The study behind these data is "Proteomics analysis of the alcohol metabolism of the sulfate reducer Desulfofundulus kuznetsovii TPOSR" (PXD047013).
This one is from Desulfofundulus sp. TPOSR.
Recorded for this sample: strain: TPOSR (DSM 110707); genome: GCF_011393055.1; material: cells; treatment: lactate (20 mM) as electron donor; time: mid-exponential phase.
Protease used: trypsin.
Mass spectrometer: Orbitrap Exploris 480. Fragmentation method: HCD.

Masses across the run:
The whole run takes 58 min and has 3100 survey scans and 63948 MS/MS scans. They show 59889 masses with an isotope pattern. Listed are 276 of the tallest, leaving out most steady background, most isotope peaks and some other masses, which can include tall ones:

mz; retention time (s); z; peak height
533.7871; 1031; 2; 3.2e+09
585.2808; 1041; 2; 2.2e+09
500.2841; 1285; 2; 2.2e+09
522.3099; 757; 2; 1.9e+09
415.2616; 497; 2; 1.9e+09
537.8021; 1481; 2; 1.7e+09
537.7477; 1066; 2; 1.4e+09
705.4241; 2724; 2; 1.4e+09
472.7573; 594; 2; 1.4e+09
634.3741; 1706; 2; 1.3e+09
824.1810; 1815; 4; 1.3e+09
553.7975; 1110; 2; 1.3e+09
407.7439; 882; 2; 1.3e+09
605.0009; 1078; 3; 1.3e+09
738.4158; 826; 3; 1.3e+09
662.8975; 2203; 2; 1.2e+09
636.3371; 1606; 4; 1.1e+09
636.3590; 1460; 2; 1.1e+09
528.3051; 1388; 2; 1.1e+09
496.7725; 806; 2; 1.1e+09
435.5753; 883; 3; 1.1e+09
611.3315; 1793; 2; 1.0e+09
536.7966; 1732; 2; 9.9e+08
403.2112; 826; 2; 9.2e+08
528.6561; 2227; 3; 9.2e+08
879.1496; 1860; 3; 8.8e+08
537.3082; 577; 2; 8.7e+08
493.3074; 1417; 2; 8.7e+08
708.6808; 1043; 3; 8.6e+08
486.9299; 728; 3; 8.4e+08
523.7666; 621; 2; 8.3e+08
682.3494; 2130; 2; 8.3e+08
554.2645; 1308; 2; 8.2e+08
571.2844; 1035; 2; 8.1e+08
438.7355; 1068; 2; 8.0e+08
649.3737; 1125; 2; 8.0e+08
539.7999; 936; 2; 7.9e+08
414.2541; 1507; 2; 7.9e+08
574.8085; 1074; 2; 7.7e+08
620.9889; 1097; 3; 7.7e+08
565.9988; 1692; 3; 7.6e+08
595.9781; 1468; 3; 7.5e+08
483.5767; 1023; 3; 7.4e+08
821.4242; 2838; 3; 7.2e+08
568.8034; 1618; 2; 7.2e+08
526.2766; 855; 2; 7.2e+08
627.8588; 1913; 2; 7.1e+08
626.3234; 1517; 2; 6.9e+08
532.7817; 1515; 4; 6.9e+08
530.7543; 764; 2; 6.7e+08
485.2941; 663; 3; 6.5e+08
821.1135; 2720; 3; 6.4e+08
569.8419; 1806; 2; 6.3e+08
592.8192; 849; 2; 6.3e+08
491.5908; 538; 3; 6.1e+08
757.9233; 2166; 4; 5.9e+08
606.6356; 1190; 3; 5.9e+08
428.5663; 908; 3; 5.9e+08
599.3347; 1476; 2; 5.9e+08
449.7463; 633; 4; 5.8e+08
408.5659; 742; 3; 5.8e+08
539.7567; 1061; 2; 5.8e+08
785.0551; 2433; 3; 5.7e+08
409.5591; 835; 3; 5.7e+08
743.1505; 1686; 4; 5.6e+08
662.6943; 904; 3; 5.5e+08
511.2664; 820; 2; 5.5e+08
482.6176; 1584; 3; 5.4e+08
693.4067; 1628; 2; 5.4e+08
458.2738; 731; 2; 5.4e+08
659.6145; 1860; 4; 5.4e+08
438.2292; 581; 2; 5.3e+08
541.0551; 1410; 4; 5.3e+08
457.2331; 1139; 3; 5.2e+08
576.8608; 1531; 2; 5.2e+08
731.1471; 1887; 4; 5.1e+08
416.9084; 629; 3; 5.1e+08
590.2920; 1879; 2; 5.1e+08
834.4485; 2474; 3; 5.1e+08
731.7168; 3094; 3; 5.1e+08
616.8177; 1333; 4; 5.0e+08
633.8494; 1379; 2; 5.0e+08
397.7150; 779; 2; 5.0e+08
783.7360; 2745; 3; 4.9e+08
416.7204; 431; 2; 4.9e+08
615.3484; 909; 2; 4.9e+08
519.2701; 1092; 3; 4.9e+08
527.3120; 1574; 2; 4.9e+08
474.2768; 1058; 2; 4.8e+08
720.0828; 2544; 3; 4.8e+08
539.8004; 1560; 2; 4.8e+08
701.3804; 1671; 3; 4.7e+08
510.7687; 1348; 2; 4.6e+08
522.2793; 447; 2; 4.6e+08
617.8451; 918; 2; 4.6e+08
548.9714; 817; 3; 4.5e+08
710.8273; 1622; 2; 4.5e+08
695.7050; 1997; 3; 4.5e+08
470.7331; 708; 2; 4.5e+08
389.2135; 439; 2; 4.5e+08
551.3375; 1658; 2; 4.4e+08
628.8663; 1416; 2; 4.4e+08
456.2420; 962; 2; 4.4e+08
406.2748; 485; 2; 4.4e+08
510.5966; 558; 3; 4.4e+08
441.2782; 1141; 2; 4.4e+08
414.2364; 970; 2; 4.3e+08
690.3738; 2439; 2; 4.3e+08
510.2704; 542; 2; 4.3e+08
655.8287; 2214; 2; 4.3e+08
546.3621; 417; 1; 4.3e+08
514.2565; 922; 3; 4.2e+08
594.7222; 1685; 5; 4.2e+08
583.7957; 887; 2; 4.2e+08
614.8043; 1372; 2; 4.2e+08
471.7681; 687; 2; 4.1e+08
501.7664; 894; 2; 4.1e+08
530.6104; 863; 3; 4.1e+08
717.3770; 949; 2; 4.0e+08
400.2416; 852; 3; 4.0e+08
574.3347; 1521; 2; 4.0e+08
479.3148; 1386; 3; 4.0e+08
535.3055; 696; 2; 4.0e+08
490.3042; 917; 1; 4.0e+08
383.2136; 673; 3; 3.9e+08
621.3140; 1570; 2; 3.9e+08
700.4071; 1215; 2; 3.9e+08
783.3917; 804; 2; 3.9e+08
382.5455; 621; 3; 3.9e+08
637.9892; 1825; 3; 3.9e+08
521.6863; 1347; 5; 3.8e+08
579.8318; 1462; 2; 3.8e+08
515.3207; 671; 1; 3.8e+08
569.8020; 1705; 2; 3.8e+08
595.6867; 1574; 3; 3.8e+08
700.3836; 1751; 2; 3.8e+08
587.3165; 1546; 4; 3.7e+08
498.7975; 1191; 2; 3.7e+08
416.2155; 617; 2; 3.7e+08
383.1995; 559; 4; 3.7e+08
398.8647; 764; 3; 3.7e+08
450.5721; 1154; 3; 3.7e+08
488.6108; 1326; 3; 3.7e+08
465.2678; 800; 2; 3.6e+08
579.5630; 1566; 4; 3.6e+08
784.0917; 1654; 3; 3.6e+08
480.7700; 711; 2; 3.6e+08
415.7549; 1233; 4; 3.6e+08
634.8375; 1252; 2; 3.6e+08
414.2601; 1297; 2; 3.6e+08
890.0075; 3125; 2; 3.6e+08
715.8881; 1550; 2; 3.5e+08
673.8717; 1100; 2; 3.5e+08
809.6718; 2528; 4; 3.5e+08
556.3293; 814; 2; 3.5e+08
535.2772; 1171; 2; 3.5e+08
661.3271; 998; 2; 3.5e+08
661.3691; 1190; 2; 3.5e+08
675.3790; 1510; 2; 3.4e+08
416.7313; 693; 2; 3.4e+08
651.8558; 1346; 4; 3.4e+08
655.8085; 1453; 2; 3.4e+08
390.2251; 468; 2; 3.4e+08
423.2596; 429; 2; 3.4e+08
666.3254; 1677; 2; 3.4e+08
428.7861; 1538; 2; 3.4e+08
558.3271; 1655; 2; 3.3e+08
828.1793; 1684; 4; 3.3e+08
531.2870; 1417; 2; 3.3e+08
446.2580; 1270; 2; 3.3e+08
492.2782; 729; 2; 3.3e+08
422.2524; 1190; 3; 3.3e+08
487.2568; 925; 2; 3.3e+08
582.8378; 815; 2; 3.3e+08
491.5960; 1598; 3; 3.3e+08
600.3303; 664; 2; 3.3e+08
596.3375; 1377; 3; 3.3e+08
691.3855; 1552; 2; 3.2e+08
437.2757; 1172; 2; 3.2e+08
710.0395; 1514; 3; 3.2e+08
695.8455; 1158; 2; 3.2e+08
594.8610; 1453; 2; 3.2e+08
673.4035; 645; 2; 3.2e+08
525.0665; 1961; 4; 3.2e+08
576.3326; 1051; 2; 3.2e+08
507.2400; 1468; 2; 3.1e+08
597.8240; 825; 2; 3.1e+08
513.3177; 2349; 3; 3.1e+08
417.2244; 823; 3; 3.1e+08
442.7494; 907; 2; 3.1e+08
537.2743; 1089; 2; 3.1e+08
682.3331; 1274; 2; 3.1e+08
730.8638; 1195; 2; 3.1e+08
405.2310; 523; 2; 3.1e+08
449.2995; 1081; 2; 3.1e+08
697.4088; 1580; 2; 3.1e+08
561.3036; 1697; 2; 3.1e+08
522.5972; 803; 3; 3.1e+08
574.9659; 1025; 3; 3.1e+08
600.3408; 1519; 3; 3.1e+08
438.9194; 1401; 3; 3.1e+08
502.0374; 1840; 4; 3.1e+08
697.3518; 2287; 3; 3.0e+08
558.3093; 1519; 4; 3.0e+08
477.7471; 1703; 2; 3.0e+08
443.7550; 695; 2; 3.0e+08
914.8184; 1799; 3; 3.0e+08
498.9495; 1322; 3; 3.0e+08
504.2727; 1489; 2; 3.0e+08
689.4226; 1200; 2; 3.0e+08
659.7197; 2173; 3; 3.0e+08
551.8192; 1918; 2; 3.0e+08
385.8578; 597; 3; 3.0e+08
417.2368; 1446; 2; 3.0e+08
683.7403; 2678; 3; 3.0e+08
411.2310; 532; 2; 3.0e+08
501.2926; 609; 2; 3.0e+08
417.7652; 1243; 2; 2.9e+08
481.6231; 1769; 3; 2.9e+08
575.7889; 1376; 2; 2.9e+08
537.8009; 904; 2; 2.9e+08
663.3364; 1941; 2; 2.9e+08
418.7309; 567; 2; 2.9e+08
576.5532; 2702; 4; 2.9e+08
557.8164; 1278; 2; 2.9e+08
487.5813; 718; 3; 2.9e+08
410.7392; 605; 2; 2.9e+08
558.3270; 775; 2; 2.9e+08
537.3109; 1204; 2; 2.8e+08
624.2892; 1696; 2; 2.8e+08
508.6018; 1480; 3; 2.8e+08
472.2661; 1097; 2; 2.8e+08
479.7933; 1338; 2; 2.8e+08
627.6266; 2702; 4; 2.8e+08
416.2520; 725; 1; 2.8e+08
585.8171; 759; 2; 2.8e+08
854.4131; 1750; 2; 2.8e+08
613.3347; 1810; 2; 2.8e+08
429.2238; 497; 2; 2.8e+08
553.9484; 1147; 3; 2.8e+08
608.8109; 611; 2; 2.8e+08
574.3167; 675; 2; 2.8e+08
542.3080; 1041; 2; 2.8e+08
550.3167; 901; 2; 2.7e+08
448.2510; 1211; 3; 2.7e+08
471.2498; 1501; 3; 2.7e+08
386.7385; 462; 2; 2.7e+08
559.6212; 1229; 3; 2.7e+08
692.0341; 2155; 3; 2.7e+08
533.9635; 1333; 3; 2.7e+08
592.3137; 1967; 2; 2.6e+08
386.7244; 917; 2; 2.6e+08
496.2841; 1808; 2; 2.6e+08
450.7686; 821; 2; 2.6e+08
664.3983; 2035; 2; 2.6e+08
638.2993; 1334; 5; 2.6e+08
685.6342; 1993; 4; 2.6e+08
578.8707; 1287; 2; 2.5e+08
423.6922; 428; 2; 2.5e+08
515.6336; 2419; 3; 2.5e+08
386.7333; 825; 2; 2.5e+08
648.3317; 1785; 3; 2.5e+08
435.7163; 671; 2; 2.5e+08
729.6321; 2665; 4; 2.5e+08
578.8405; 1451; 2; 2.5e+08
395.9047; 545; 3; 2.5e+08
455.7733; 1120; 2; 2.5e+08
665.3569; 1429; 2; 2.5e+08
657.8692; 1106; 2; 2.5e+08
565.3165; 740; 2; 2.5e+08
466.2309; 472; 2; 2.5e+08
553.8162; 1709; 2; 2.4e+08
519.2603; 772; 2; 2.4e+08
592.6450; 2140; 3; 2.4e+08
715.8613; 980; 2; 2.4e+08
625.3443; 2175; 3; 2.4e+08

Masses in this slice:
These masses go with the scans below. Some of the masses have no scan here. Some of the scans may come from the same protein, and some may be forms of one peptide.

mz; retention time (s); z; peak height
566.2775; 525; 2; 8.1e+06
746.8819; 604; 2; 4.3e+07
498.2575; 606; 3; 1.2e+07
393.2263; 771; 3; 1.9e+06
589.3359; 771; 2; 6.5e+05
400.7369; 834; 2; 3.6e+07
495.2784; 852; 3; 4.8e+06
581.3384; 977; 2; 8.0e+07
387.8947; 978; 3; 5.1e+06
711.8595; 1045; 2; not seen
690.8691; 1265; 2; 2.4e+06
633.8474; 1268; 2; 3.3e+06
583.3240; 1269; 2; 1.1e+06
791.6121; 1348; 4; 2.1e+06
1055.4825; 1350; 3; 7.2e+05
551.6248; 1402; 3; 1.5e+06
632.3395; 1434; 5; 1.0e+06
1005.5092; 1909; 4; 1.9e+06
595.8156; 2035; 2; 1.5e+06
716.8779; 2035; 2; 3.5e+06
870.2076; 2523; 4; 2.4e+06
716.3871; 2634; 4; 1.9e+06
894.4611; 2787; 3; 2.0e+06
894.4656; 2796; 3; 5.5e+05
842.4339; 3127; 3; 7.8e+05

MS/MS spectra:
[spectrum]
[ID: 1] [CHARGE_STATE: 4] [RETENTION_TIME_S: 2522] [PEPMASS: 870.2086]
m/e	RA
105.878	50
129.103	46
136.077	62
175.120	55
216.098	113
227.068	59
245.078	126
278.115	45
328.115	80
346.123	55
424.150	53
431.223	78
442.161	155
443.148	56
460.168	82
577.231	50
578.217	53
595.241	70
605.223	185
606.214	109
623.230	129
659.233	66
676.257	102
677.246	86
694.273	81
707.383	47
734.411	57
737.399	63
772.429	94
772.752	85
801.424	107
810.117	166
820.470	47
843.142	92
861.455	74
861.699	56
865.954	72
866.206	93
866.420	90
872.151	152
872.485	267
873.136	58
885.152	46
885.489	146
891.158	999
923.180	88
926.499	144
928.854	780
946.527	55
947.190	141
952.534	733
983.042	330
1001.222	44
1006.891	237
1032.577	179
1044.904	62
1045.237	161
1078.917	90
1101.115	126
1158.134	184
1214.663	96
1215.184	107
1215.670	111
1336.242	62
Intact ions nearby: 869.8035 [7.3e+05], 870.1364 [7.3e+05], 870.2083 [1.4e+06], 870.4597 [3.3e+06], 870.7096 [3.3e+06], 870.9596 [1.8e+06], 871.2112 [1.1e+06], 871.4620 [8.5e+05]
Proposed peptide: EDTNYALGSVLNHVLLHQTVIGLEAR[Methyl]E[Methyl]QMAK (confidence 65%); EDTNYALGSVLNHVLLHQTVIGLE[Methyl]AR[Methyl]EQMAK (confidence 5%); EDTNYALGSVLNHVLLHQTVIGLE[Methyl]ARE[Methyl]QMAK (confidence 5%)
Source protein: Tryptophan synthase beta chain (trpB, A0A1M6HEH4, Desulfofundulus thermosubterraneus), if the peptide is right
Fragment matches for the first candidate: 861.46 [y7], 737.40 [y13++], 801.42 [y14++], 926.50 [y16++], 983.04 [y17++], 1032.58 [y18++], 1101.12 [y19++], 734.41 [y19+++], 1158.13 [y20++], 772.43 [y20+++], 1214.66 [y21++], 810.12 [y21+++], 843.14 [y22+++], 872.15 [y23+++], 1336.24 [y24++], 891.16 [y24+++], 928.85 [y25+++], 952.53 [y26+++], 1006.89 [y27+++], 1044.90 [y28+++], 245.08 [b2], 346.12 [b3], 460.17 [b4], 623.23 [b5], 694.27 [b6], 873.14 [b24+++], 129.10 [y1-H2O], 227.07 [b2-H2O], 328.12 [b3-H2O], 442.16 [b4-H2O], 443.15 [b4-NH3], 605.22 [b5-H2O], 606.21 [b5-NH3], 676.26 [b6-H2O], 677.25 [b6-NH3], 865.95 [parent-NH3++++], 216.10 [int. TN], 278.12 [int. NY], 136.08 [immonium Y], 866.21 [parent-NH3++++ isotope], 872.49 [y23+++ isotope], 1045.24 [y28+++ isotope]

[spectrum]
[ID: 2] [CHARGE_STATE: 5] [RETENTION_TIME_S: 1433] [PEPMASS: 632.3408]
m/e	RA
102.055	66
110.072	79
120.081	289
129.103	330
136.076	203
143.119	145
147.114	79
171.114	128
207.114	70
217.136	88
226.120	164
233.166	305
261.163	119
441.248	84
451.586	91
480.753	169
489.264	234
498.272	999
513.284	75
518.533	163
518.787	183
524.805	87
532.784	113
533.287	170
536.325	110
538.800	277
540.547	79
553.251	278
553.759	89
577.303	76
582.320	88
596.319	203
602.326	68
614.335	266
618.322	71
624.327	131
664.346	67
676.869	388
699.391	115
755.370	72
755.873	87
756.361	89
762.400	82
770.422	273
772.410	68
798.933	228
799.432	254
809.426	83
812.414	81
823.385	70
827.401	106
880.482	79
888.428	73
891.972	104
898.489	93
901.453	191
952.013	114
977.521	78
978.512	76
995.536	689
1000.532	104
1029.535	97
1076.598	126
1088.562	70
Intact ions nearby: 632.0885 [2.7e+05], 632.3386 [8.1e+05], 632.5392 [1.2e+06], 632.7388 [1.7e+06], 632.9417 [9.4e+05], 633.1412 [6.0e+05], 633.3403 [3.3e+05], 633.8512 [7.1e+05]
Proposed peptide: IFYKYEGVSPAGSHKLNTAVPQAYFNKK (confidence 90%)
Source protein: Tryptophan synthase beta chain (trpB, A0A1M6HEH4, Desulfofundulus thermosubterraneus)
Fragment matches: 147.11 [y1], 536.33 [y4], 699.39 [y5], 770.42 [y6], 898.49 [y7], 995.54 [y8], 498.27 [y8++], 952.01 [y17++], 261.16 [b2], 901.45 [b7], 1000.53 [b8], 129.10 [y1-H2O], 978.51 [y8-NH3], 827.40 [b6-NH3], 880.48 [b16-H2O++], 233.17 [a2], 226.12 [int. PAG], 102.06 [immonium E], 110.07 [immonium H], 120.08 [immonium F], 136.08 [immonium Y]

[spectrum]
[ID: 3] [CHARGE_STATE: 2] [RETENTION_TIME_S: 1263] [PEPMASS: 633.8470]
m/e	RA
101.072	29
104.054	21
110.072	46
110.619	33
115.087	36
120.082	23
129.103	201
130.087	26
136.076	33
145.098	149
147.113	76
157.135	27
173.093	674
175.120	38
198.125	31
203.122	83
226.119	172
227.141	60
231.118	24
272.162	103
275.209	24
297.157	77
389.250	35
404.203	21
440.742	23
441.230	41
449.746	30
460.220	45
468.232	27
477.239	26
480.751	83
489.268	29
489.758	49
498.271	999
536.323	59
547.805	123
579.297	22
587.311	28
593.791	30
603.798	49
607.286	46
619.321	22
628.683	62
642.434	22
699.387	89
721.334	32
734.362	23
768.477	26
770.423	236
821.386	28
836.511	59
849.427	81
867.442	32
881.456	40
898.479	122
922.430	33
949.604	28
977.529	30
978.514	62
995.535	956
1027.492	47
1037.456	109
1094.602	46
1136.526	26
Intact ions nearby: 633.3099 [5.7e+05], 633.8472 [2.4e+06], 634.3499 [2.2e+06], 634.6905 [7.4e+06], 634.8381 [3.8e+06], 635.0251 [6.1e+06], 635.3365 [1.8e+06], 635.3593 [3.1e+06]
Against scan 2, the neutral mass is about 1890.99 Da lighter. Recurring here: scan 2's y1, y4, y5, y6, y7, y8 and y8++.
Proposed peptide: TAVPQAYFNKK (confidence 99%)
Source protein: Tryptophan synthase beta chain (trpB, A0A1M6HEH4, Desulfofundulus thermosubterraneus)
Fragment matches: 147.11 [y1], 275.21 [y2], 389.25 [y3], 536.32 [y4], 699.39 [y5], 770.42 [y6], 898.48 [y7], 449.75 [y7++], 995.54 [y8], 498.27 [y8++], 1094.60 [y9], 547.81 [y9++], 173.09 [b2], 272.16 [b3], 129.10 [y1-H2O], 130.09 [y1-NH3], 881.46 [y7-NH3], 441.23 [y7-NH3++], 978.51 [y8-NH3], 489.76 [y8-NH3++], 145.10 [a2], 198.13 [int. PQ-CO], 226.12 [int. PQ], 297.16 [int. PQA], 460.22 [int. PQAY], 607.29 [int. PQAYF], 721.33 [int. PQAYFN], 101.07 [immonium Q], 120.08 [immonium F], 136.08 [immonium Y]

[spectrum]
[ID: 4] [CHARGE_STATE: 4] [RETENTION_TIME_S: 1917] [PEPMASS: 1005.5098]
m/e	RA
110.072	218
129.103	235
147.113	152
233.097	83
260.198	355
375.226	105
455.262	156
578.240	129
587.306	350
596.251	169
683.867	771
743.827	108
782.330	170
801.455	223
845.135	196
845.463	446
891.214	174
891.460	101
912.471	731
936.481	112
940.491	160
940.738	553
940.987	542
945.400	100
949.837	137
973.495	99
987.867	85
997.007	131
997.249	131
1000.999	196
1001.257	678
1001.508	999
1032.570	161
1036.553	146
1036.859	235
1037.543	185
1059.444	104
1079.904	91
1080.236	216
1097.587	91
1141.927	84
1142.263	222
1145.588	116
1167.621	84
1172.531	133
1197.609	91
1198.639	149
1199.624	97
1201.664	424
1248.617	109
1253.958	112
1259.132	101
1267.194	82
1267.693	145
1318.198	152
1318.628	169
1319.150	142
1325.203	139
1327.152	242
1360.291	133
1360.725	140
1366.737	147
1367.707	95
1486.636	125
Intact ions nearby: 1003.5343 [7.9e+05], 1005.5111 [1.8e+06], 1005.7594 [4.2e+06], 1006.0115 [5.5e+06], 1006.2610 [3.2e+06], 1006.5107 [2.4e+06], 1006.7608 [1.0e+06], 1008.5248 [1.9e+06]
Proposed peptide: EMPTHWYNIQADMPQLPRPPLHP[Oxidation]VT[Formyl]GKPVGPDDLK (confidence 20%); EMPTHWYNIQADMPQLPRPPLHPVT[Formyl]GKP[Oxidation]VGPDDLK (confidence 20%)
Source protein: Tryptophan synthase beta chain (trpB, A0A1M6HEH4, Desulfofundulus thermosubterraneus), if the peptide is right
Fragment matches for the first candidate: 147.11 [y1], 260.20 [y2], 375.23 [y3], 587.31 [y5], 1366.74 [y13], 683.87 [y13++], 1032.57 [y19++], 1201.66 [y22++], 801.46 [y22+++], 1267.19 [y23++], 845.14 [y23+++], 949.84 [y26+++], 1079.90 [y29+++], 1141.93 [y30+++], 940.49 [y33++++], 596.25 [b5], 782.33 [b6], 945.40 [b7], 1059.44 [b8], 1172.53 [b9], 1486.64 [b12], 743.83 [b12++], 1327.15 [b22++], 1253.96 [b33+++], 129.10 [y1-H2O], 578.24 [b5-H2O], 1318.63 [b22-NH3++], 233.10 [a2], 1001.00 [parent-H2O++++], 1001.26 [parent-NH3++++], 110.07 [immonium H], 845.46 [y23+++ isotope], 940.74 [y33++++ isotope], 940.99 [y33++++ 2nd isotope], 1001.51 [parent-NH3++++ isotope], 1080.24 [y29+++ isotope], 1142.26 [y30+++ isotope], 1267.69 [y23++ isotope]

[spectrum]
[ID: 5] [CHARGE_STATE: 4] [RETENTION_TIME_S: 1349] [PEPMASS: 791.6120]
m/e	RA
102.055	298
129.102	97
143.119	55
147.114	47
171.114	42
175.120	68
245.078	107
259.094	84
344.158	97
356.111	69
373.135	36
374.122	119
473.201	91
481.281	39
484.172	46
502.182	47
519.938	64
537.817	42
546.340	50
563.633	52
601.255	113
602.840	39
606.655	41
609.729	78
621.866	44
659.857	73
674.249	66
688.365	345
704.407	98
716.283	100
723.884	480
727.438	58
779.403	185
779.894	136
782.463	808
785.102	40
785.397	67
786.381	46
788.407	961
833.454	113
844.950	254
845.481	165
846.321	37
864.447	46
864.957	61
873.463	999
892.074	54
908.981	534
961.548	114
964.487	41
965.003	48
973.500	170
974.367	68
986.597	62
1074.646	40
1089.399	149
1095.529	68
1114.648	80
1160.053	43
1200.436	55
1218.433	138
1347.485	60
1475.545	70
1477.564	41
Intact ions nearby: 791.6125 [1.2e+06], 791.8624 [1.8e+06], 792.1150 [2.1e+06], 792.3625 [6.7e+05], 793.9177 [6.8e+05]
Proposed peptide: TGGQEQDEEDEEAGIEAGDEIKEGTGSKVR (confidence 99%)
Source protein: DUF1156 domain-containing protein (GFC01_12360, A0A6N7ISJ9, Desulfofundulus thermobenzoicus)
Fragment matches: 175.12 [y1], 546.34 [y5], 704.41 [y7], 833.45 [y8], 961.55 [y9], 481.28 [y9++], 1074.65 [y10], 537.82 [y10++], 659.86 [y12++], 688.37 [y13++], 723.88 [y14++], 788.41 [y15++], 844.95 [y16++], 563.63 [y16+++], 873.46 [y17++], 908.98 [y18++], 973.50 [y19++], 1095.53 [y21++], 1160.05 [y22++], 344.16 [b4], 473.20 [b5], 601.26 [b6], 716.28 [b7], 974.37 [b9], 1089.40 [b10], 1218.43 [b11], 1347.49 [b12], 1475.55 [b14], 779.40 [y15-H2O++], 779.89 [y15-NH3++], 864.45 [y17-H2O++], 864.96 [y17-NH3++], 964.49 [y19-H2O++], 1200.44 [b11-H2O], 143.12 [int. GI-CO], 171.11 [int. GI], 245.08 [int. DE], 259.09 [int. EE], 356.11 [int. DEE-H2O], 373.14 [int. EQD], 374.12 [int. DEE], 502.18 [int. EQDE], 102.06 [immonium E]

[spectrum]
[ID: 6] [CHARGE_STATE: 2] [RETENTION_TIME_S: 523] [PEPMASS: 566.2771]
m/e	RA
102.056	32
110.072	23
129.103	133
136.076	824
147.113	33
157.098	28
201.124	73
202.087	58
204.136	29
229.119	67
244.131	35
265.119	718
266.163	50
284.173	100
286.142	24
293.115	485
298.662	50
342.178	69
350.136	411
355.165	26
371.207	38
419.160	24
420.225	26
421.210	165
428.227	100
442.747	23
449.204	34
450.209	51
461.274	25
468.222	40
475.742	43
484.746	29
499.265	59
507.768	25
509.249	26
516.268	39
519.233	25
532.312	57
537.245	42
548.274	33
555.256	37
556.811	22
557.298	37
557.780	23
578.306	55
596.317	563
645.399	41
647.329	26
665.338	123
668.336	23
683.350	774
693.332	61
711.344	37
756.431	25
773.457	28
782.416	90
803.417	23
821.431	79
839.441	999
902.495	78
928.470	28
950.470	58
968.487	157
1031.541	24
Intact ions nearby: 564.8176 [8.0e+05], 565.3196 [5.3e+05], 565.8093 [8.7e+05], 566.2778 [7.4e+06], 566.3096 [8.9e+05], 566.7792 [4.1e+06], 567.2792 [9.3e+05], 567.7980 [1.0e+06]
Proposed peptide: YEGVSPAGSHK (confidence 99%)
Source protein: Tryptophan synthase beta chain (trpB, A0A1M6HEH4, Desulfofundulus thermosubterraneus)
Fragment matches: 147.11 [y1], 284.17 [y2], 371.21 [y3], 428.23 [y4], 499.27 [y5], 596.32 [y6], 298.66 [y6++], 683.35 [y7], 342.18 [y7++], 782.42 [y8], 839.44 [y9], 420.23 [y9++], 968.49 [y10], 484.75 [y10++], 293.12 [b2], 350.14 [b3], 449.20 [b4], 129.10 [y1-H2O], 266.16 [y2-H2O], 578.31 [y6-H2O], 665.34 [y7-H2O], 821.43 [y9-H2O], 950.47 [y10-H2O], 475.74 [y10-H2O++], 265.12 [a2], 421.21 [a4], 157.10 [int. GV], 244.13 [int. GVS], 286.14 [int. EGV], 450.21 [int. PAGSH], 102.06 [immonium E], 110.07 [immonium H], 136.08 [immonium Y]

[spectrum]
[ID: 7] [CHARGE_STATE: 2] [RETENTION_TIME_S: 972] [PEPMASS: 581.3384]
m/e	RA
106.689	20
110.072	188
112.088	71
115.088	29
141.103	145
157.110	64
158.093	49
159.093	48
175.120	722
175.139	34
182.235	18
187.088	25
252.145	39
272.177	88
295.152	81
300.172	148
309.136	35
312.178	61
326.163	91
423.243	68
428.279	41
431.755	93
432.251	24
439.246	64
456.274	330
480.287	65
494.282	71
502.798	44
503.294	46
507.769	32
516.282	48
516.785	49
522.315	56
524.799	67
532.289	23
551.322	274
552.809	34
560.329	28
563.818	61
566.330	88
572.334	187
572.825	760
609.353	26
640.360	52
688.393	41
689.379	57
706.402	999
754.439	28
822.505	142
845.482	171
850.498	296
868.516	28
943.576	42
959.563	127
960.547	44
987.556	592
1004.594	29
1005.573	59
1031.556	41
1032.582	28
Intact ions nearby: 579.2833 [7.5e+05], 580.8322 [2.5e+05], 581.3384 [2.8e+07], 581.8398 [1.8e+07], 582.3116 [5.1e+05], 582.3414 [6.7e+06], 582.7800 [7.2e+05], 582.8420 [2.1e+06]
Proposed peptide: LWRPSPLHR (confidence 99%)
Source protein: Tryptophan synthase beta chain (trpB, A0A1M6HEH4, Desulfofundulus thermosubterraneus)
Fragment matches: 175.12 [y1], 312.18 [y2], 522.32 [y4], 609.35 [y5], 706.40 [y6], 431.76 [y7++], 524.80 [y8++], 300.17 [b2], 456.27 [b3], 640.36 [b5], 850.50 [b7], 987.56 [b8], 494.28 [b8++], 157.11 [y1-H2O], 158.09 [y1-NH3], 295.15 [y2-NH3], 688.39 [y6-H2O], 689.38 [y6-NH3], 845.48 [y7-NH3], 423.24 [y7-NH3++], 1031.56 [y8-NH3], 516.28 [y8-NH3++], 439.25 [b3-NH3], 272.18 [a2], 428.28 [a3], 822.51 [a7], 959.56 [a8], 572.33 [parent-H2O++], 572.83 [parent-NH3++], 532.29 [int. PSPLH], 110.07 [immonium H], 112.09 [immonium R-NH3], 159.09 [immonium W], 516.79 [y8-NH3++ isotope]

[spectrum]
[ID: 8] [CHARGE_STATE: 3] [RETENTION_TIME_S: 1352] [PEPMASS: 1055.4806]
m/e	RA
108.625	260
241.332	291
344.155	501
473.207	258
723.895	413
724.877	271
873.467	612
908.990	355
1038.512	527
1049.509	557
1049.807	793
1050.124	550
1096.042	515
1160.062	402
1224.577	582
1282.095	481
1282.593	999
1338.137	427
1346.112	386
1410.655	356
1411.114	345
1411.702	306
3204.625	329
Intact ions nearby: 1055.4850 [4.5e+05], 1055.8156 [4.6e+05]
Proposed peptide: TGGQEQDEEDEEAGIEAGDEIKEGTGSKVR isolated at M+1 (confidence 90%)
Source protein: DUF1156 domain-containing protein (GFC01_12360, A0A6N7ISJ9, Desulfofundulus thermobenzoicus)
Fragment matches: 723.90 [y14++], 873.47 [y17++], 908.99 [y18++], 1160.06 [y22++], 1224.58 [y23++], 1282.10 [y24++], 1346.11 [y25++], 1410.66 [y26++], 344.16 [b4], 473.21 [b5], 1282.59 [y24++ isotope]

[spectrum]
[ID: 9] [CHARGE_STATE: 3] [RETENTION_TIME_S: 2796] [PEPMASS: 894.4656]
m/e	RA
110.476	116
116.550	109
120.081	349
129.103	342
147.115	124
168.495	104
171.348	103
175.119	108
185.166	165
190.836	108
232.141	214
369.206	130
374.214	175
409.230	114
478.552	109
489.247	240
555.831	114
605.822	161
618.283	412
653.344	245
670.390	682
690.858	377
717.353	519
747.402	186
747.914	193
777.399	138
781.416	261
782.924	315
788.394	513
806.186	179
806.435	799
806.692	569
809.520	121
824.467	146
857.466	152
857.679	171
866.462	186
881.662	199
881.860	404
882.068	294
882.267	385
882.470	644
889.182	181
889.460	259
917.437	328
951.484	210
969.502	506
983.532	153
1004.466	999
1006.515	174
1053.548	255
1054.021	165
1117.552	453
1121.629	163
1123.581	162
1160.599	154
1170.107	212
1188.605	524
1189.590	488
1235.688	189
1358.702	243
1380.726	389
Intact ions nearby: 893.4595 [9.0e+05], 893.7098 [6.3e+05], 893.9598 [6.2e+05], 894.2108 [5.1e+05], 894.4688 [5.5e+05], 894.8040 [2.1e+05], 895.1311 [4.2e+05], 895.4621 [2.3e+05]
Proposed peptide: RILSAEPDSPGSLGIAISEAVEDAAGR (confidence 99%)
Source protein: Tryptophan synthase beta chain (trpB, A0A1M6HEH4, Desulfofundulus thermosubterraneus)
Fragment matches: 175.12 [y1], 232.14 [y2], 374.21 [y4], 489.25 [y5], 618.28 [y6], 717.35 [y7], 788.39 [y8], 917.44 [y9], 1004.47 [y10], 1117.55 [y11], 1188.61 [y12], 1358.70 [y14], 1006.52 [y21++], 670.39 [b6], 882.47 [b8], 969.50 [b9], 1123.58 [b11], 1380.73 [b14], 690.86 [b14++], 747.40 [b15++], 782.92 [b16++], 951.48 [b9-H2O], 653.34 [b13-H2O++]

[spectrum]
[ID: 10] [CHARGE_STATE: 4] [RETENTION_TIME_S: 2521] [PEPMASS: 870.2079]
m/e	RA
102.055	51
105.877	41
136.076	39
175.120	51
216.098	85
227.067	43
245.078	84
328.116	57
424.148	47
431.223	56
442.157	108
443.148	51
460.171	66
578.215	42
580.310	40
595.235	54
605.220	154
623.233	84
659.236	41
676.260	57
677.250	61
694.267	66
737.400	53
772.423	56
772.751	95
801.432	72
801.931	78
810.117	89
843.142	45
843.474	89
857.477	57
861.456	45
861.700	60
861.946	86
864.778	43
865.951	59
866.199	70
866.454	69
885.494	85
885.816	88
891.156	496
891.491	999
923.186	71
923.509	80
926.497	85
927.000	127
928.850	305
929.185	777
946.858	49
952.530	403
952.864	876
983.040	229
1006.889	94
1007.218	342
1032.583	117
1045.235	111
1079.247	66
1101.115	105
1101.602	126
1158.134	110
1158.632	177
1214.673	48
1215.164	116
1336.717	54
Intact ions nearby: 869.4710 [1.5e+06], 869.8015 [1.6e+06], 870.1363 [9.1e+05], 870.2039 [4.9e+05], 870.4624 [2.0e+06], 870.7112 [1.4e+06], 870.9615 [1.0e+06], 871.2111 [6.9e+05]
Proposed peptide: EDTNYALGSVLNHVLLHQTVIGLEAR[Methyl]E[Methyl]QMAK (confidence 65%); EDTNYALGSVLNHVLLHQTVIGLEAR[Methyl]EQMAK[Methyl] (confidence 5%); EDTNYALGSVLNHVLLHQTVIGLEARE[Methyl]QMAK[Methyl] (confidence 5%)
Source protein: Tryptophan synthase beta chain (trpB, A0A1M6HEH4, Desulfofundulus thermosubterraneus), if the peptide is right
Fragment matches for the first candidate: 861.46 [y7], 737.40 [y13++], 801.43 [y14++], 580.31 [y15+++], 926.50 [y16++], 983.04 [y17++], 1032.58 [y18++], 1101.12 [y19++], 1158.13 [y20++], 772.42 [y20+++], 1214.67 [y21++], 810.12 [y21+++], 843.14 [y22+++], 891.16 [y24+++], 928.85 [y25+++], 952.53 [y26+++], 1006.89 [y27+++], 245.08 [b2], 460.17 [b4], 623.23 [b5], 694.27 [b6], 227.07 [b2-H2O], 328.12 [b3-H2O], 442.16 [b4-H2O], 605.22 [b5-H2O], 676.26 [b6-H2O], 861.95 [b16-NH3++], 102.06 [a1], 595.24 [a5], 865.95 [parent-NH3++++], 216.10 [int. TN], 136.08 [immonium Y], 772.75 [y20+++ isotope], 801.93 [y14++ isotope], 843.47 [y22+++ isotope], 866.20 [parent-NH3++++ isotope], 866.45 [parent-NH3++++ 2nd isotope], 891.49 [y24+++ isotope], 927.00 [y16++ isotope], 929.19 [y25+++ isotope], 952.86 [y26+++ isotope], 1158.63 [y20++ isotope]

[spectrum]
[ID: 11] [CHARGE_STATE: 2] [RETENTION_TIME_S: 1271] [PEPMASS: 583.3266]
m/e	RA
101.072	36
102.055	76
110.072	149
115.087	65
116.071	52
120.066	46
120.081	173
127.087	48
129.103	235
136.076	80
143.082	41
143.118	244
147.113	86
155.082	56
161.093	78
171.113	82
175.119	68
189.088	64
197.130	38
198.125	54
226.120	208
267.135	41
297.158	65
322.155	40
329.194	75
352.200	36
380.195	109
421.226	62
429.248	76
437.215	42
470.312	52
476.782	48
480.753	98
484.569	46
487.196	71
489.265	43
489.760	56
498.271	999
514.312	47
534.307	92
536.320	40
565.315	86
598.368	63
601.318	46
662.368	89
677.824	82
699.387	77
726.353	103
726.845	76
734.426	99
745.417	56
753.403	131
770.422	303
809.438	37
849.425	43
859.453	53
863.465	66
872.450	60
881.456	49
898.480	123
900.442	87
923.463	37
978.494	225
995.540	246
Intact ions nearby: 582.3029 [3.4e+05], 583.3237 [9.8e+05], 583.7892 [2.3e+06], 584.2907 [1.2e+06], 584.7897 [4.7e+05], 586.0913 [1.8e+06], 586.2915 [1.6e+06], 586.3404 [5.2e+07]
Relative to scan 3, this peptide measures about 101.04 Da lighter. The two peak together, so the shorter may have broken off the longer in the ion source. The peaks in common include that scan's y1, y4, y5, y6, y7, y8 and y8++.
Proposed peptide: AVPQAYFNKK (confidence 99%)
Source protein: Tryptophan synthase beta chain (trpB, A0A1M6HEH4, Desulfofundulus thermosubterraneus)
Fragment matches: 147.11 [y1], 536.32 [y4], 699.39 [y5], 770.42 [y6], 898.48 [y7], 995.54 [y8], 498.27 [y8++], 171.11 [b2], 129.10 [y1-H2O], 881.46 [y7-NH3], 489.76 [y8-NH3++], 143.12 [a2], 197.13 [int. VP], 198.13 [int. PQ-CO], 226.12 [int. PQ], 297.16 [int. PQA], 101.07 [immonium Q], 120.08 [immonium F], 136.08 [immonium Y]

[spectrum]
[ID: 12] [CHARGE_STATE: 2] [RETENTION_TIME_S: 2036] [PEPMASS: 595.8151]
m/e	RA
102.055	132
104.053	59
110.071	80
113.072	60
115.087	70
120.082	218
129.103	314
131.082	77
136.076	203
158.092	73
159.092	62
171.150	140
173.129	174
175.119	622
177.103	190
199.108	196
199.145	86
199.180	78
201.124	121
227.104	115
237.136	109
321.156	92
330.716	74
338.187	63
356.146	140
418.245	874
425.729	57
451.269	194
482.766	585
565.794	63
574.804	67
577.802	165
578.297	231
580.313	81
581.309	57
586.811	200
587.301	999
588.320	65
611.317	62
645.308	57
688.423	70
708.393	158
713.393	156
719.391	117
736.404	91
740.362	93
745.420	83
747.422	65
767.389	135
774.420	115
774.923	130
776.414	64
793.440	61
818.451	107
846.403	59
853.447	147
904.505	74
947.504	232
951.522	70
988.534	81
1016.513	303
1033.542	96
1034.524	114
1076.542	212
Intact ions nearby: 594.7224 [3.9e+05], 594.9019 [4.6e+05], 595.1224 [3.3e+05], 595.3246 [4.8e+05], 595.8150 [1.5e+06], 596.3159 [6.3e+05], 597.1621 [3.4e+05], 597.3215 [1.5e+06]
Proposed peptide: PEEVREIYR (confidence 99%)
Source protein: Tryptophan synthase beta chain (trpB, A0A1M6HEH4, Desulfofundulus thermosubterraneus)
Fragment matches: 175.12 [y1], 338.19 [y2], 451.27 [y3], 580.31 [y4], 418.25 [y6++], 482.77 [y7++], 227.10 [b2], 356.15 [b3], 611.32 [b5], 740.36 [b6], 853.45 [b7], 1016.51 [b8], 158.09 [y1-NH3], 321.16 [y2-NH3], 719.39 [y5-NH3], 818.45 [y6-NH3], 947.50 [y7-NH3], 1076.54 [y8-NH3], 199.11 [a2], 586.81 [parent-H2O++], 587.30 [parent-NH3++], 102.06 [immonium E], 136.08 [immonium Y]

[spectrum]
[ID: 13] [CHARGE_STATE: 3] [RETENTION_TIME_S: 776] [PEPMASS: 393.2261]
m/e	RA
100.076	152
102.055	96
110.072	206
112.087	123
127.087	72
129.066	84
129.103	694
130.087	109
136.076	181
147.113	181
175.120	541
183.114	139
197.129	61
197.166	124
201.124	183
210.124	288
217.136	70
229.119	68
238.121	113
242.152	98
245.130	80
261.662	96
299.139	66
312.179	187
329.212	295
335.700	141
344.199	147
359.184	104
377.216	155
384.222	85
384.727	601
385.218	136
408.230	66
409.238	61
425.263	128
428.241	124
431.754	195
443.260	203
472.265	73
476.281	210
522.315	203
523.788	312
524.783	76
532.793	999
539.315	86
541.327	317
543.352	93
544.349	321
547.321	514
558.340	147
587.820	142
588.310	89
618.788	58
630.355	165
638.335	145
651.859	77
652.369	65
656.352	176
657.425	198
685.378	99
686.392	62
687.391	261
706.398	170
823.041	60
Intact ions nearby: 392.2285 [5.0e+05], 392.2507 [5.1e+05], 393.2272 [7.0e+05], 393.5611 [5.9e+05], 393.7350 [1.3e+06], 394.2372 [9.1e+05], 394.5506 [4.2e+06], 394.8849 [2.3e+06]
Against scan 7, this peptide measures about 15.99 Da heavier. The peaks in common include scan 7's y1, y2, y4, y6 and y7++. Moved by the same mass, divided by the ion's charge: that scan's b3 to 472.27, b5 to 656.35, y8++ to 532.79.
Proposed peptide: LW[Oxidation]RPSPLHR (confidence 90%)
Source protein: Tryptophan synthase beta chain (trpB, A0A1M6HEH4, Desulfofundulus thermosubterraneus)
Fragment matches: 175.12 [y1], 312.18 [y2], 425.26 [y3], 522.32 [y4], 261.66 [y4++], 706.40 [y6], 431.75 [y7++], 532.79 [y8++], 472.27 [b3], 656.35 [b5], 523.79 [y8-H2O++], 638.34 [b5-H2O], 110.07 [immonium H], 112.09 [immonium R-NH3]

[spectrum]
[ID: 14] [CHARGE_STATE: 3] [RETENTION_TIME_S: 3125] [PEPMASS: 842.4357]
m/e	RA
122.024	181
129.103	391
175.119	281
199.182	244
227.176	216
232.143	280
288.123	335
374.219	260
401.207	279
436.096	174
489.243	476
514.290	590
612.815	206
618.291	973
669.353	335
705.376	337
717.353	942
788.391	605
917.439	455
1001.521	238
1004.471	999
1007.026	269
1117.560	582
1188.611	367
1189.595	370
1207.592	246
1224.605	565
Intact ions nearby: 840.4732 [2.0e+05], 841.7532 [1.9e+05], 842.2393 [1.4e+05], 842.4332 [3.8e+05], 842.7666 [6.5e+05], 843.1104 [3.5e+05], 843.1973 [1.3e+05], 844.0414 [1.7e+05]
Relative to scan 9, the neutral mass is about 156.09 Da lighter. The peaks in common include scan 9's y5, y6, y7, y8, y9, y10, y11 and y12. Shifted by that mass: that scan's b6 to 514.29 (b5 here).
Proposed peptide: ILSAEPDSPGSLGIAISEAVEDAAGR (confidence 99%)
Source protein: Tryptophan synthase beta chain (trpB, A0A1M6HEH4, Desulfofundulus thermosubterraneus)
Fragment matches: 175.12 [y1], 232.14 [y2], 374.22 [y4], 489.24 [y5], 618.29 [y6], 717.35 [y7], 788.39 [y8], 917.44 [y9], 1004.47 [y10], 1117.56 [y11], 1188.61 [y12], 227.18 [b2], 514.29 [b5], 1224.61 [b13], 199.18 [a2], 288.12 [int. SAE], 401.21 [int. LSAE]

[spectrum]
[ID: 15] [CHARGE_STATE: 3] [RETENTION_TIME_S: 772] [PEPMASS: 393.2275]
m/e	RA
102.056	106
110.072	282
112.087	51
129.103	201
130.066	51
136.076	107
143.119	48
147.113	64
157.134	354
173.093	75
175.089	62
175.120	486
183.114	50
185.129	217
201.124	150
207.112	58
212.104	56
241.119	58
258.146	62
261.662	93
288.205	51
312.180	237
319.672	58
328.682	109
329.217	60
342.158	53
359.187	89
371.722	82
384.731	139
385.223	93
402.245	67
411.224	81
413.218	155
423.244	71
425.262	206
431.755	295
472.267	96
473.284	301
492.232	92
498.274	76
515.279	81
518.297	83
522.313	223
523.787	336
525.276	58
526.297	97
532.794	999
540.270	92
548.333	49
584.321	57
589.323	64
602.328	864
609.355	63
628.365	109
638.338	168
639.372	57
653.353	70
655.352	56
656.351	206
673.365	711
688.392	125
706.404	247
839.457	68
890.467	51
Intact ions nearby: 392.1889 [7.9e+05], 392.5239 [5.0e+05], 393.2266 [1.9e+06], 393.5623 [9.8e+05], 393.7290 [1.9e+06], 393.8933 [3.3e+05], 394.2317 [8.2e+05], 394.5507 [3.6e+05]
Same precursor as scan 13 and at about the same time. Recurring here: that scan's y1, y2, y3, y4, y4++, y6, y7++ and y8++.
Proposed peptide: LW[Oxidation]RPSPLHR (confidence 90%)
Source protein: Tryptophan synthase beta chain (trpB, A0A1M6HEH4, Desulfofundulus thermosubterraneus)
Fragment matches: 175.12 [y1], 312.18 [y2], 425.26 [y3], 522.31 [y4], 261.66 [y4++], 609.36 [y5], 706.40 [y6], 431.76 [y7++], 532.79 [y8++], 472.27 [b3], 656.35 [b5], 328.68 [b5++], 688.39 [y6-H2O], 423.24 [y7-NH3++], 523.79 [y8-H2O++], 638.34 [b5-H2O], 319.67 [b5-H2O++], 359.19 [int. W[Oxidation]R], 110.07 [immonium H], 112.09 [immonium R-NH3]

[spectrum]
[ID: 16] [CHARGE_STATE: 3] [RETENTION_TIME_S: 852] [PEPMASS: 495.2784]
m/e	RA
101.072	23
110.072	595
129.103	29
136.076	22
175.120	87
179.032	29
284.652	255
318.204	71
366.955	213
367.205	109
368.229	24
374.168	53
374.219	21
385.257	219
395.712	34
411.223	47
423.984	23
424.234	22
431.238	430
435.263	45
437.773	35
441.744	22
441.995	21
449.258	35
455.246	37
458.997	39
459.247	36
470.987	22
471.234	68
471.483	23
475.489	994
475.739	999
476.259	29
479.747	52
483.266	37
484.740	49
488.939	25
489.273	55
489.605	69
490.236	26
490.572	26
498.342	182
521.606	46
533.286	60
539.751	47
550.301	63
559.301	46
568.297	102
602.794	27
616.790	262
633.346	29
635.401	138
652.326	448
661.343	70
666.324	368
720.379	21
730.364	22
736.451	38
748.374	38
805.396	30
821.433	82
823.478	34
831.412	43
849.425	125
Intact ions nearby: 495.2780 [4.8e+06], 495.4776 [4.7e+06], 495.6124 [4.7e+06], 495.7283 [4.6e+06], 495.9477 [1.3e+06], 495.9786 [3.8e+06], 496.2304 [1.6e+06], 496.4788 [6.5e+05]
Proposed peptide: RVYGGQSTHLPLR (confidence 99%)
Source protein: Protein translocase subunit SecY (secY, A0A1M6G9N7, Desulfofundulus thermosubterraneus)
Fragment matches: 175.12 [y1], 385.26 [y3], 498.34 [y4], 635.40 [y5], 318.20 [y5++], 736.45 [y6], 823.48 [y7], 476.26 [b4], 533.29 [b5], 661.34 [b6], 748.37 [b7], 849.43 [b8], 368.23 [y3-NH3], 730.36 [b7-H2O], 831.41 [b8-H2O], 484.74 [b9-H2O++], 633.35 [a6], 720.38 [a7], 821.43 [a8], 489.27 [parent-H2O+++], 489.61 [parent-NH3+++], 374.17 [int. GQST], 101.07 [immonium Q], 110.07 [immonium H], 136.08 [immonium Y]

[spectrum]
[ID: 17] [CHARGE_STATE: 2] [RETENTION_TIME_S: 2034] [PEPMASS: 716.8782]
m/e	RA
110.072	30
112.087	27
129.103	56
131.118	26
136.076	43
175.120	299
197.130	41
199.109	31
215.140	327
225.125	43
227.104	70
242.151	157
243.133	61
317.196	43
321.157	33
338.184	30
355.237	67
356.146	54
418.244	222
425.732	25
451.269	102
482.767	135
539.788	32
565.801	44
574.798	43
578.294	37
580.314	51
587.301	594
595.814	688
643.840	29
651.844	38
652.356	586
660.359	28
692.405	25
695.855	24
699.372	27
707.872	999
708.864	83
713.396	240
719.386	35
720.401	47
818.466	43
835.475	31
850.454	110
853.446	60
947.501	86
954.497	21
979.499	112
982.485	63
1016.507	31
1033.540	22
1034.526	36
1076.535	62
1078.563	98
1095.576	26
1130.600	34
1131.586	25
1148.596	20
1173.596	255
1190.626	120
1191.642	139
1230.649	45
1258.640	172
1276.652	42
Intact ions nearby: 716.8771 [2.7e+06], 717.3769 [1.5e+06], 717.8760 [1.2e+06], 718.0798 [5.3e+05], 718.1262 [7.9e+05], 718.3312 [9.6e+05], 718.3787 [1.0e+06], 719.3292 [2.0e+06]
Against scan 12, the neutral mass is about 242.13 Da heavier. The two peak together, so the shorter may have broken off the longer in the ion source. The peaks in common include that scan's y1, y2, y3, y4, y6++ and y7++. Shifted by that mass: that scan's b5 to 853.45 (b7 here), b6 to 982.49 (b8 here), b7 to 1095.58 (b9 here), b8 to 1258.64 (b10 here).
Proposed peptide: EIPEEVREIYR (confidence 99%)
Source protein: Tryptophan synthase beta chain (trpB, A0A1M6HEH4, Desulfofundulus thermosubterraneus)
Fragment matches: 175.12 [y1], 338.18 [y2], 451.27 [y3], 580.31 [y4], 835.48 [y6], 418.24 [y6++], 482.77 [y7++], 1190.63 [y9], 595.81 [y9++], 652.36 [y10++], 243.13 [b2], 853.45 [b7], 982.49 [b8], 1095.58 [b9], 1258.64 [b10], 321.16 [y2-NH3], 719.39 [y5-NH3], 818.47 [y6-NH3], 947.50 [y7-NH3], 1076.54 [y8-NH3], 1173.60 [y9-NH3], 587.30 [y9-NH3++], 643.84 [y10-NH3++], 225.13 [b2-H2O], 215.14 [a2], 954.50 [a8], 1230.65 [a10], 707.87 [parent-H2O++], 199.11 [int. PE-CO], 227.10 [int. PE], 356.15 [int. PEE], 112.09 [immonium R-NH3], 136.08 [immonium Y]

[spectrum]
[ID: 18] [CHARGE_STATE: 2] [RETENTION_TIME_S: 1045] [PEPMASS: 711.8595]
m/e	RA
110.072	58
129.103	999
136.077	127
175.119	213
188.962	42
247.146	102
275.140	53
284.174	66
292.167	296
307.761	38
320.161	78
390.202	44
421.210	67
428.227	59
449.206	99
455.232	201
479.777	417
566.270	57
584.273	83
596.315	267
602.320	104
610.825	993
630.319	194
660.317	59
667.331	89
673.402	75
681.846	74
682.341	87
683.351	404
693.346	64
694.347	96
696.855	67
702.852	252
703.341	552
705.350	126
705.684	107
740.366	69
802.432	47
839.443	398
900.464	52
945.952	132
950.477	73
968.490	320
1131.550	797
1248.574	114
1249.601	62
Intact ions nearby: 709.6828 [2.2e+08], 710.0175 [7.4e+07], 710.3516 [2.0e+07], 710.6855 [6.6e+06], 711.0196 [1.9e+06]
Against scan 6, this peptide measures about 291.16 Da heavier. Shared peaks include scan 6's y2, y4, y6, y7, y9 and y10. Moved by the same mass, divided by the ion's charge: that scan's b2 to 584.27 (b4 here), b4 to 740.37 (b6 here), y10++ to 630.32 (y12++ here).
Proposed peptide: YKYEGVSPAGSHK (confidence 99%)
Source protein: Tryptophan synthase beta chain (trpB, A0A1M6HEH4, Desulfofundulus thermosubterraneus)
Fragment matches: 284.17 [y2], 428.23 [y4], 596.32 [y6], 683.35 [y7], 839.44 [y9], 968.49 [y10], 1131.55 [y11], 630.32 [y12++], 292.17 [b2], 455.23 [b3], 584.27 [b4], 740.37 [b6], 129.10 [y1-H2O], 950.48 [y10-H2O], 275.14 [b2-NH3], 702.85 [parent-H2O++], 703.34 [parent-NH3++], 421.21 [int. KYE], 449.21 [int. YEGV], 110.07 [immonium H], 136.08 [immonium Y]

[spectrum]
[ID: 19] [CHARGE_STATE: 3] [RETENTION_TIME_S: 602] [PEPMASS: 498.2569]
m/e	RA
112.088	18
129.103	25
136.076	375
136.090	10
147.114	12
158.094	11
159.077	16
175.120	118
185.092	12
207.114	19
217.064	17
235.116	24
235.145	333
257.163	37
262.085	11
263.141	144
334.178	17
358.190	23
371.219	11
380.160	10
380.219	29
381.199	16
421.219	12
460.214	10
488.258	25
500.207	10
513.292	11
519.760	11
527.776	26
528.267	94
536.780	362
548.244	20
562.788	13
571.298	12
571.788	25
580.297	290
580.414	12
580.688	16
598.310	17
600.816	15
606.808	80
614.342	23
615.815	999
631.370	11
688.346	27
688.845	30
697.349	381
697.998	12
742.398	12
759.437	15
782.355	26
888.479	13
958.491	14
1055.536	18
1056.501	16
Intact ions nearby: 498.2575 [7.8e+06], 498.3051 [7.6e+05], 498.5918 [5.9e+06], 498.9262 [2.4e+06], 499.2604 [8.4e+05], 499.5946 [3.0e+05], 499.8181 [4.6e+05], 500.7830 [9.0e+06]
Proposed peptide: VYASPSEQTAAGRR (confidence 99%)
Source protein: Tryptophan synthase beta chain (trpB, A0A1M6HEH4, Desulfofundulus thermosubterraneus)
Fragment matches: 175.12 [y1], 631.37 [y6], 380.22 [y7++], 888.48 [y8], 488.26 [y9++], 536.78 [y10++], 580.30 [y11++], 615.82 [y12++], 697.35 [y13++], 263.14 [b2], 334.18 [b3], 158.09 [y1-NH3], 371.22 [y3-NH3], 513.29 [y5-NH3], 614.34 [y6-NH3], 742.40 [y7-NH3], 1055.54 [y10-NH3], 527.78 [y10-H2O++], 528.27 [y10-NH3++], 571.30 [y11-H2O++], 571.79 [y11-NH3++], 606.81 [y12-H2O++], 688.35 [y13-H2O++], 688.85 [y13-NH3++], 235.15 [a2], 159.08 [int. AS], 185.09 [int. SP], 112.09 [immonium R-NH3], 136.08 [immonium Y]

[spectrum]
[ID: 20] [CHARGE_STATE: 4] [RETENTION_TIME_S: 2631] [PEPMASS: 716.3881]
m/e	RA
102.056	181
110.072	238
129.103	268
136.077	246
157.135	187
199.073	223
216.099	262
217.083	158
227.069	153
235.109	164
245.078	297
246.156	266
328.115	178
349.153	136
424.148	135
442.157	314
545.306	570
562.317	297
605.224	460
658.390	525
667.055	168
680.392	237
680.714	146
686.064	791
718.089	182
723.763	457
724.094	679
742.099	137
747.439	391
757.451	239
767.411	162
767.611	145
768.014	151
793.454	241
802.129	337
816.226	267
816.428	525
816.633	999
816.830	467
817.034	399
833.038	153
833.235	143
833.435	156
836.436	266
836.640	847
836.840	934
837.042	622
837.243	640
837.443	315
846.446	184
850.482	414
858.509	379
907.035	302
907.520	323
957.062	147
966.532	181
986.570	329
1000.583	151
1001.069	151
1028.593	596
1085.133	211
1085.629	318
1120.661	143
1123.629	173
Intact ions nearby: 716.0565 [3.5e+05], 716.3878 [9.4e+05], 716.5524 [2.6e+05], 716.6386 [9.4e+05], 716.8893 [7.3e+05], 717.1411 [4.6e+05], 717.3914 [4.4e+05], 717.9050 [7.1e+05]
Proposed peptide: EDTNYALGSVLNHVLLHQTVIGLEAR (confidence 99%)
Source protein: Tryptophan synthase beta chain (trpB, A0A1M6HEH4, Desulfofundulus thermosubterraneus)
Fragment matches: 246.16 [y2], 545.31 [y5], 658.39 [y6], 757.45 [y7], 858.51 [y8], 986.57 [y9], 1123.63 [y10], 562.32 [y10++], 793.45 [y14++], 850.48 [y15++], 907.04 [y16++], 667.06 [y18+++], 1028.59 [y19++], 686.06 [y19+++], 1085.13 [y20++], 723.76 [y20+++], 1120.66 [y21++], 747.44 [y21+++], 245.08 [b2], 227.07 [b2-H2O], 328.12 [b3-H2O], 442.16 [b4-H2O], 605.22 [b5-H2O], 102.06 [a1], 217.08 [a2], 216.10 [int. TN], 235.11 [int. YA], 349.15 [int. NYA], 110.07 [immonium H], 136.08 [immonium Y], 724.09 [y20+++ isotope], 1085.63 [y20++ isotope]

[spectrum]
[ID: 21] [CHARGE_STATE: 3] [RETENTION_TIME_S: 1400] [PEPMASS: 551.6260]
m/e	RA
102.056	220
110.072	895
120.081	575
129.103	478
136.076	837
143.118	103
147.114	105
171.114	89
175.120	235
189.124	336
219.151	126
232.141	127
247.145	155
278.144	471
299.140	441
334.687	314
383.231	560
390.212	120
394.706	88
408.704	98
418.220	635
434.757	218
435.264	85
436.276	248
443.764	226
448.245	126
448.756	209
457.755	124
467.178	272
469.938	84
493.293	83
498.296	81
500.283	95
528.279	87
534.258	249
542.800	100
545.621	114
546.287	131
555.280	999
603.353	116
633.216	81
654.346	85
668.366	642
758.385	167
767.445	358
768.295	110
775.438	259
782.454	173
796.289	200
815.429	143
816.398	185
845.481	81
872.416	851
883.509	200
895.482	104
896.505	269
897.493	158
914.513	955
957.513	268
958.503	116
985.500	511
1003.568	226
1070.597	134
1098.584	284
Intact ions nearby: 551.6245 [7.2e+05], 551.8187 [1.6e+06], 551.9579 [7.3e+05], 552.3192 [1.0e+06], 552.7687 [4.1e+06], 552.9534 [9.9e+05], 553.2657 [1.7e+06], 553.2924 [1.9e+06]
Proposed peptide: IREETEGGILHWGR (confidence 99%)
Source protein: DUF1156 domain-containing protein (GFC01_12360, A0A6N7ISJ9, Desulfofundulus thermobenzoicus)
Fragment matches: 175.12 [y1], 232.14 [y2], 418.22 [y3], 555.28 [y4], 278.14 [y4++], 668.37 [y5], 334.69 [y5++], 528.28 [b4], 872.42 [b8], 985.50 [b9], 1098.58 [b10], 500.28 [a4], 545.62 [parent-H2O+++], 102.06 [immonium E], 110.07 [immonium H]

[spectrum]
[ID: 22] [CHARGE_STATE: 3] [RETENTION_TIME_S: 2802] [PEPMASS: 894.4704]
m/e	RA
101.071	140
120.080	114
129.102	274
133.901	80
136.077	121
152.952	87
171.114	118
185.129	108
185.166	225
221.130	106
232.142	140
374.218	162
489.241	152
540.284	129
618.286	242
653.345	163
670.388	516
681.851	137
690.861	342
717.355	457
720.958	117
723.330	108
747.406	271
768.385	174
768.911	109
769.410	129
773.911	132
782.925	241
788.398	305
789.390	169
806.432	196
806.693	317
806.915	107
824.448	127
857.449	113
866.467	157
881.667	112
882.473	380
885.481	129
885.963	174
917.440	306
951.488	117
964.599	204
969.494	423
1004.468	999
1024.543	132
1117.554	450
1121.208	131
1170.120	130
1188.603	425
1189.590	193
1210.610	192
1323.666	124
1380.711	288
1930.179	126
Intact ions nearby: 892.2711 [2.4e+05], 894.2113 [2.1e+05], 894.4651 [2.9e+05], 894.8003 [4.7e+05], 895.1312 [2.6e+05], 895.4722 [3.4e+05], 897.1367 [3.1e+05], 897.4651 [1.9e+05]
The same precursor as scan 9 and at about the same time. Recurring here: scan 9's y5, y6, y7, y8, y9, y10, y11 and y12.
Proposed peptide: RILSAEPDSPGSLGIAISEAVEDAAGR (confidence 99%)
Source protein: Tryptophan synthase beta chain (trpB, A0A1M6HEH4, Desulfofundulus thermosubterraneus)
Fragment matches: 232.14 [y2], 374.22 [y4], 489.24 [y5], 618.29 [y6], 717.36 [y7], 788.40 [y8], 917.44 [y9], 1004.47 [y10], 1117.55 [y11], 1188.60 [y12], 670.39 [b6], 882.47 [b8], 969.49 [b9], 1210.61 [b12], 1380.71 [b14], 690.86 [b14++], 747.41 [b15++], 782.93 [b16++], 951.49 [b9-H2O], 653.35 [b13-H2O++], 681.85 [b14-H2O++], 773.91 [b16-H2O++], 171.11 [int. LG], 185.13 [int. IA]

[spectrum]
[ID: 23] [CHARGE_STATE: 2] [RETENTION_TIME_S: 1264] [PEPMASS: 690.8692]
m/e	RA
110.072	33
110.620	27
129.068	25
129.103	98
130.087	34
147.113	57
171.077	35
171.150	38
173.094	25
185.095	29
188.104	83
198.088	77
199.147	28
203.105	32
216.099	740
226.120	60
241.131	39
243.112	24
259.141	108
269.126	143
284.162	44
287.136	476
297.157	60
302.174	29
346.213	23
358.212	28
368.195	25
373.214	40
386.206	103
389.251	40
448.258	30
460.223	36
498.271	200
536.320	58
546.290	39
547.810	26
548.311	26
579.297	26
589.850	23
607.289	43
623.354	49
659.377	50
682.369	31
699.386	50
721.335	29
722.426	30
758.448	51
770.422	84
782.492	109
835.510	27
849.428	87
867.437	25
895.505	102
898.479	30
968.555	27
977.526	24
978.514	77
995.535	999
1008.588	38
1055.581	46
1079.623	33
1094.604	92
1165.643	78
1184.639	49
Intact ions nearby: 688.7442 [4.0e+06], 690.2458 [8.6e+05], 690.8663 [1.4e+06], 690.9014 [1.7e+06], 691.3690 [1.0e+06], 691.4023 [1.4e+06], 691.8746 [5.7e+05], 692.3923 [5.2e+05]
Against scan 3, this peptide measures about 114.04 Da heavier. Recurring here: that scan's y4, y5, y6, y7, y8, y8++, y9 and y9++. Moved by the same mass: scan 3's b2 to 287.14 (b3 here), b3 to 386.21 (b4 here).
Proposed peptide: NTAVPQAYFNKK (confidence 99%)
Source protein: Tryptophan synthase beta chain (trpB, A0A1M6HEH4, Desulfofundulus thermosubterraneus)
Fragment matches: 147.11 [y1], 389.25 [y3], 536.32 [y4], 699.39 [y5], 770.42 [y6], 898.48 [y7], 995.54 [y8], 498.27 [y8++], 1094.60 [y9], 547.81 [y9++], 1165.64 [y10], 216.10 [b2], 287.14 [b3], 386.21 [b4], 129.10 [y1-H2O], 130.09 [y1-NH3], 978.51 [y8-NH3], 198.09 [b2-H2O], 269.13 [b3-H2O], 368.20 [b4-H2O], 188.10 [a2], 259.14 [a3], 358.21 [a4], 173.09 [int. TA], 226.12 [int. PQ], 297.16 [int. PQA], 460.22 [int. PQAY], 607.29 [int. PQAYF], 721.34 [int. PQAYFN], 548.31 [y9++ isotope]

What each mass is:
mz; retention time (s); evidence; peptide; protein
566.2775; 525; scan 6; YEGVSPAGSHK; trpB
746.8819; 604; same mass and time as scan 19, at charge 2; VYASPSEQTAAGRR; trpB
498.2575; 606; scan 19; VYASPSEQTAAGRR; trpB
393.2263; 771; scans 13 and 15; LW[Oxidation]RPSPLHR; trpB
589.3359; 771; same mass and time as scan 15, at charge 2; LW[Oxidation]RPSPLHR; trpB
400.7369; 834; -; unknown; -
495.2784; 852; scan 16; RVYGGQSTHLPLR; secY
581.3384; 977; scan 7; LWRPSPLHR; trpB
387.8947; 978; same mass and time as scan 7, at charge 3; LWRPSPLHR; trpB
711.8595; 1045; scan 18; YKYEGVSPAGSHK; trpB
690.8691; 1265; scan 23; NTAVPQAYFNKK; trpB
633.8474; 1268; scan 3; TAVPQAYFNKK; trpB
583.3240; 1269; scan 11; AVPQAYFNKK; trpB
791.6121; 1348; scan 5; TGGQEQDEEDEEAGIEAGDEIKEGTGSKVR; DUF1156 domain-containing protein (A0A6N7ISJ9)
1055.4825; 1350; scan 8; TGGQEQDEEDEEAGIEAGDEIKEGTGSKVR isolated at M+1; DUF1156 domain-containing protein (A0A6N7ISJ9)
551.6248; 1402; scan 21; IREETEGGILHWGR; DUF1156 domain-containing protein (A0A6N7ISJ9)
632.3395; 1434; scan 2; IFYKYEGVSPAGSHKLNTAVPQAYFNKK; trpB
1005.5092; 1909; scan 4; EMPTHWYNIQADMPQLPRPPLHP[Oxidation]VT[Formyl]GKPVGPDDLK (only a guess); trpB, if the peptide is right
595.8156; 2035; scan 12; PEEVREIYR; trpB
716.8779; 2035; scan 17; EIPEEVREIYR; trpB
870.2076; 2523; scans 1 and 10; EDTNYALGSVLNHVLLHQTVIGLEAR[Methyl]E[Methyl]QMAK (uncertain); trpB, if the peptide is right
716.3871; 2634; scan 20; EDTNYALGSVLNHVLLHQTVIGLEAR; trpB
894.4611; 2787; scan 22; RILSAEPDSPGSLGIAISEAVEDAAGR; trpB
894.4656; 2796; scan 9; RILSAEPDSPGSLGIAISEAVEDAAGR; trpB
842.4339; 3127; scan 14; ILSAEPDSPGSLGIAISEAVEDAAGR; trpB

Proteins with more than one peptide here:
- Scans 2, 3, 6, 7, 9, 11, 12, 13, 14, 15, 17, 18, 19, 20, 22 and 23: 13 peptides of Tryptophan synthase beta chain (trpB, A0A1M6HEH4, Desulfofundulus thermosubterraneus). These scans cover residues 65-84, 98-125 and 181-246 of its 454 residues. Scans 1, 4 and 10 may belong here too.
- Scans 5, 8 and 21: 2 peptides of DUF1156 domain-containing protein (GFC01_12360, A0A6N7ISJ9, Desulfofundulus thermobenzoicus). These scans cover residues 118-131 and 955-984 of its 1089 residues.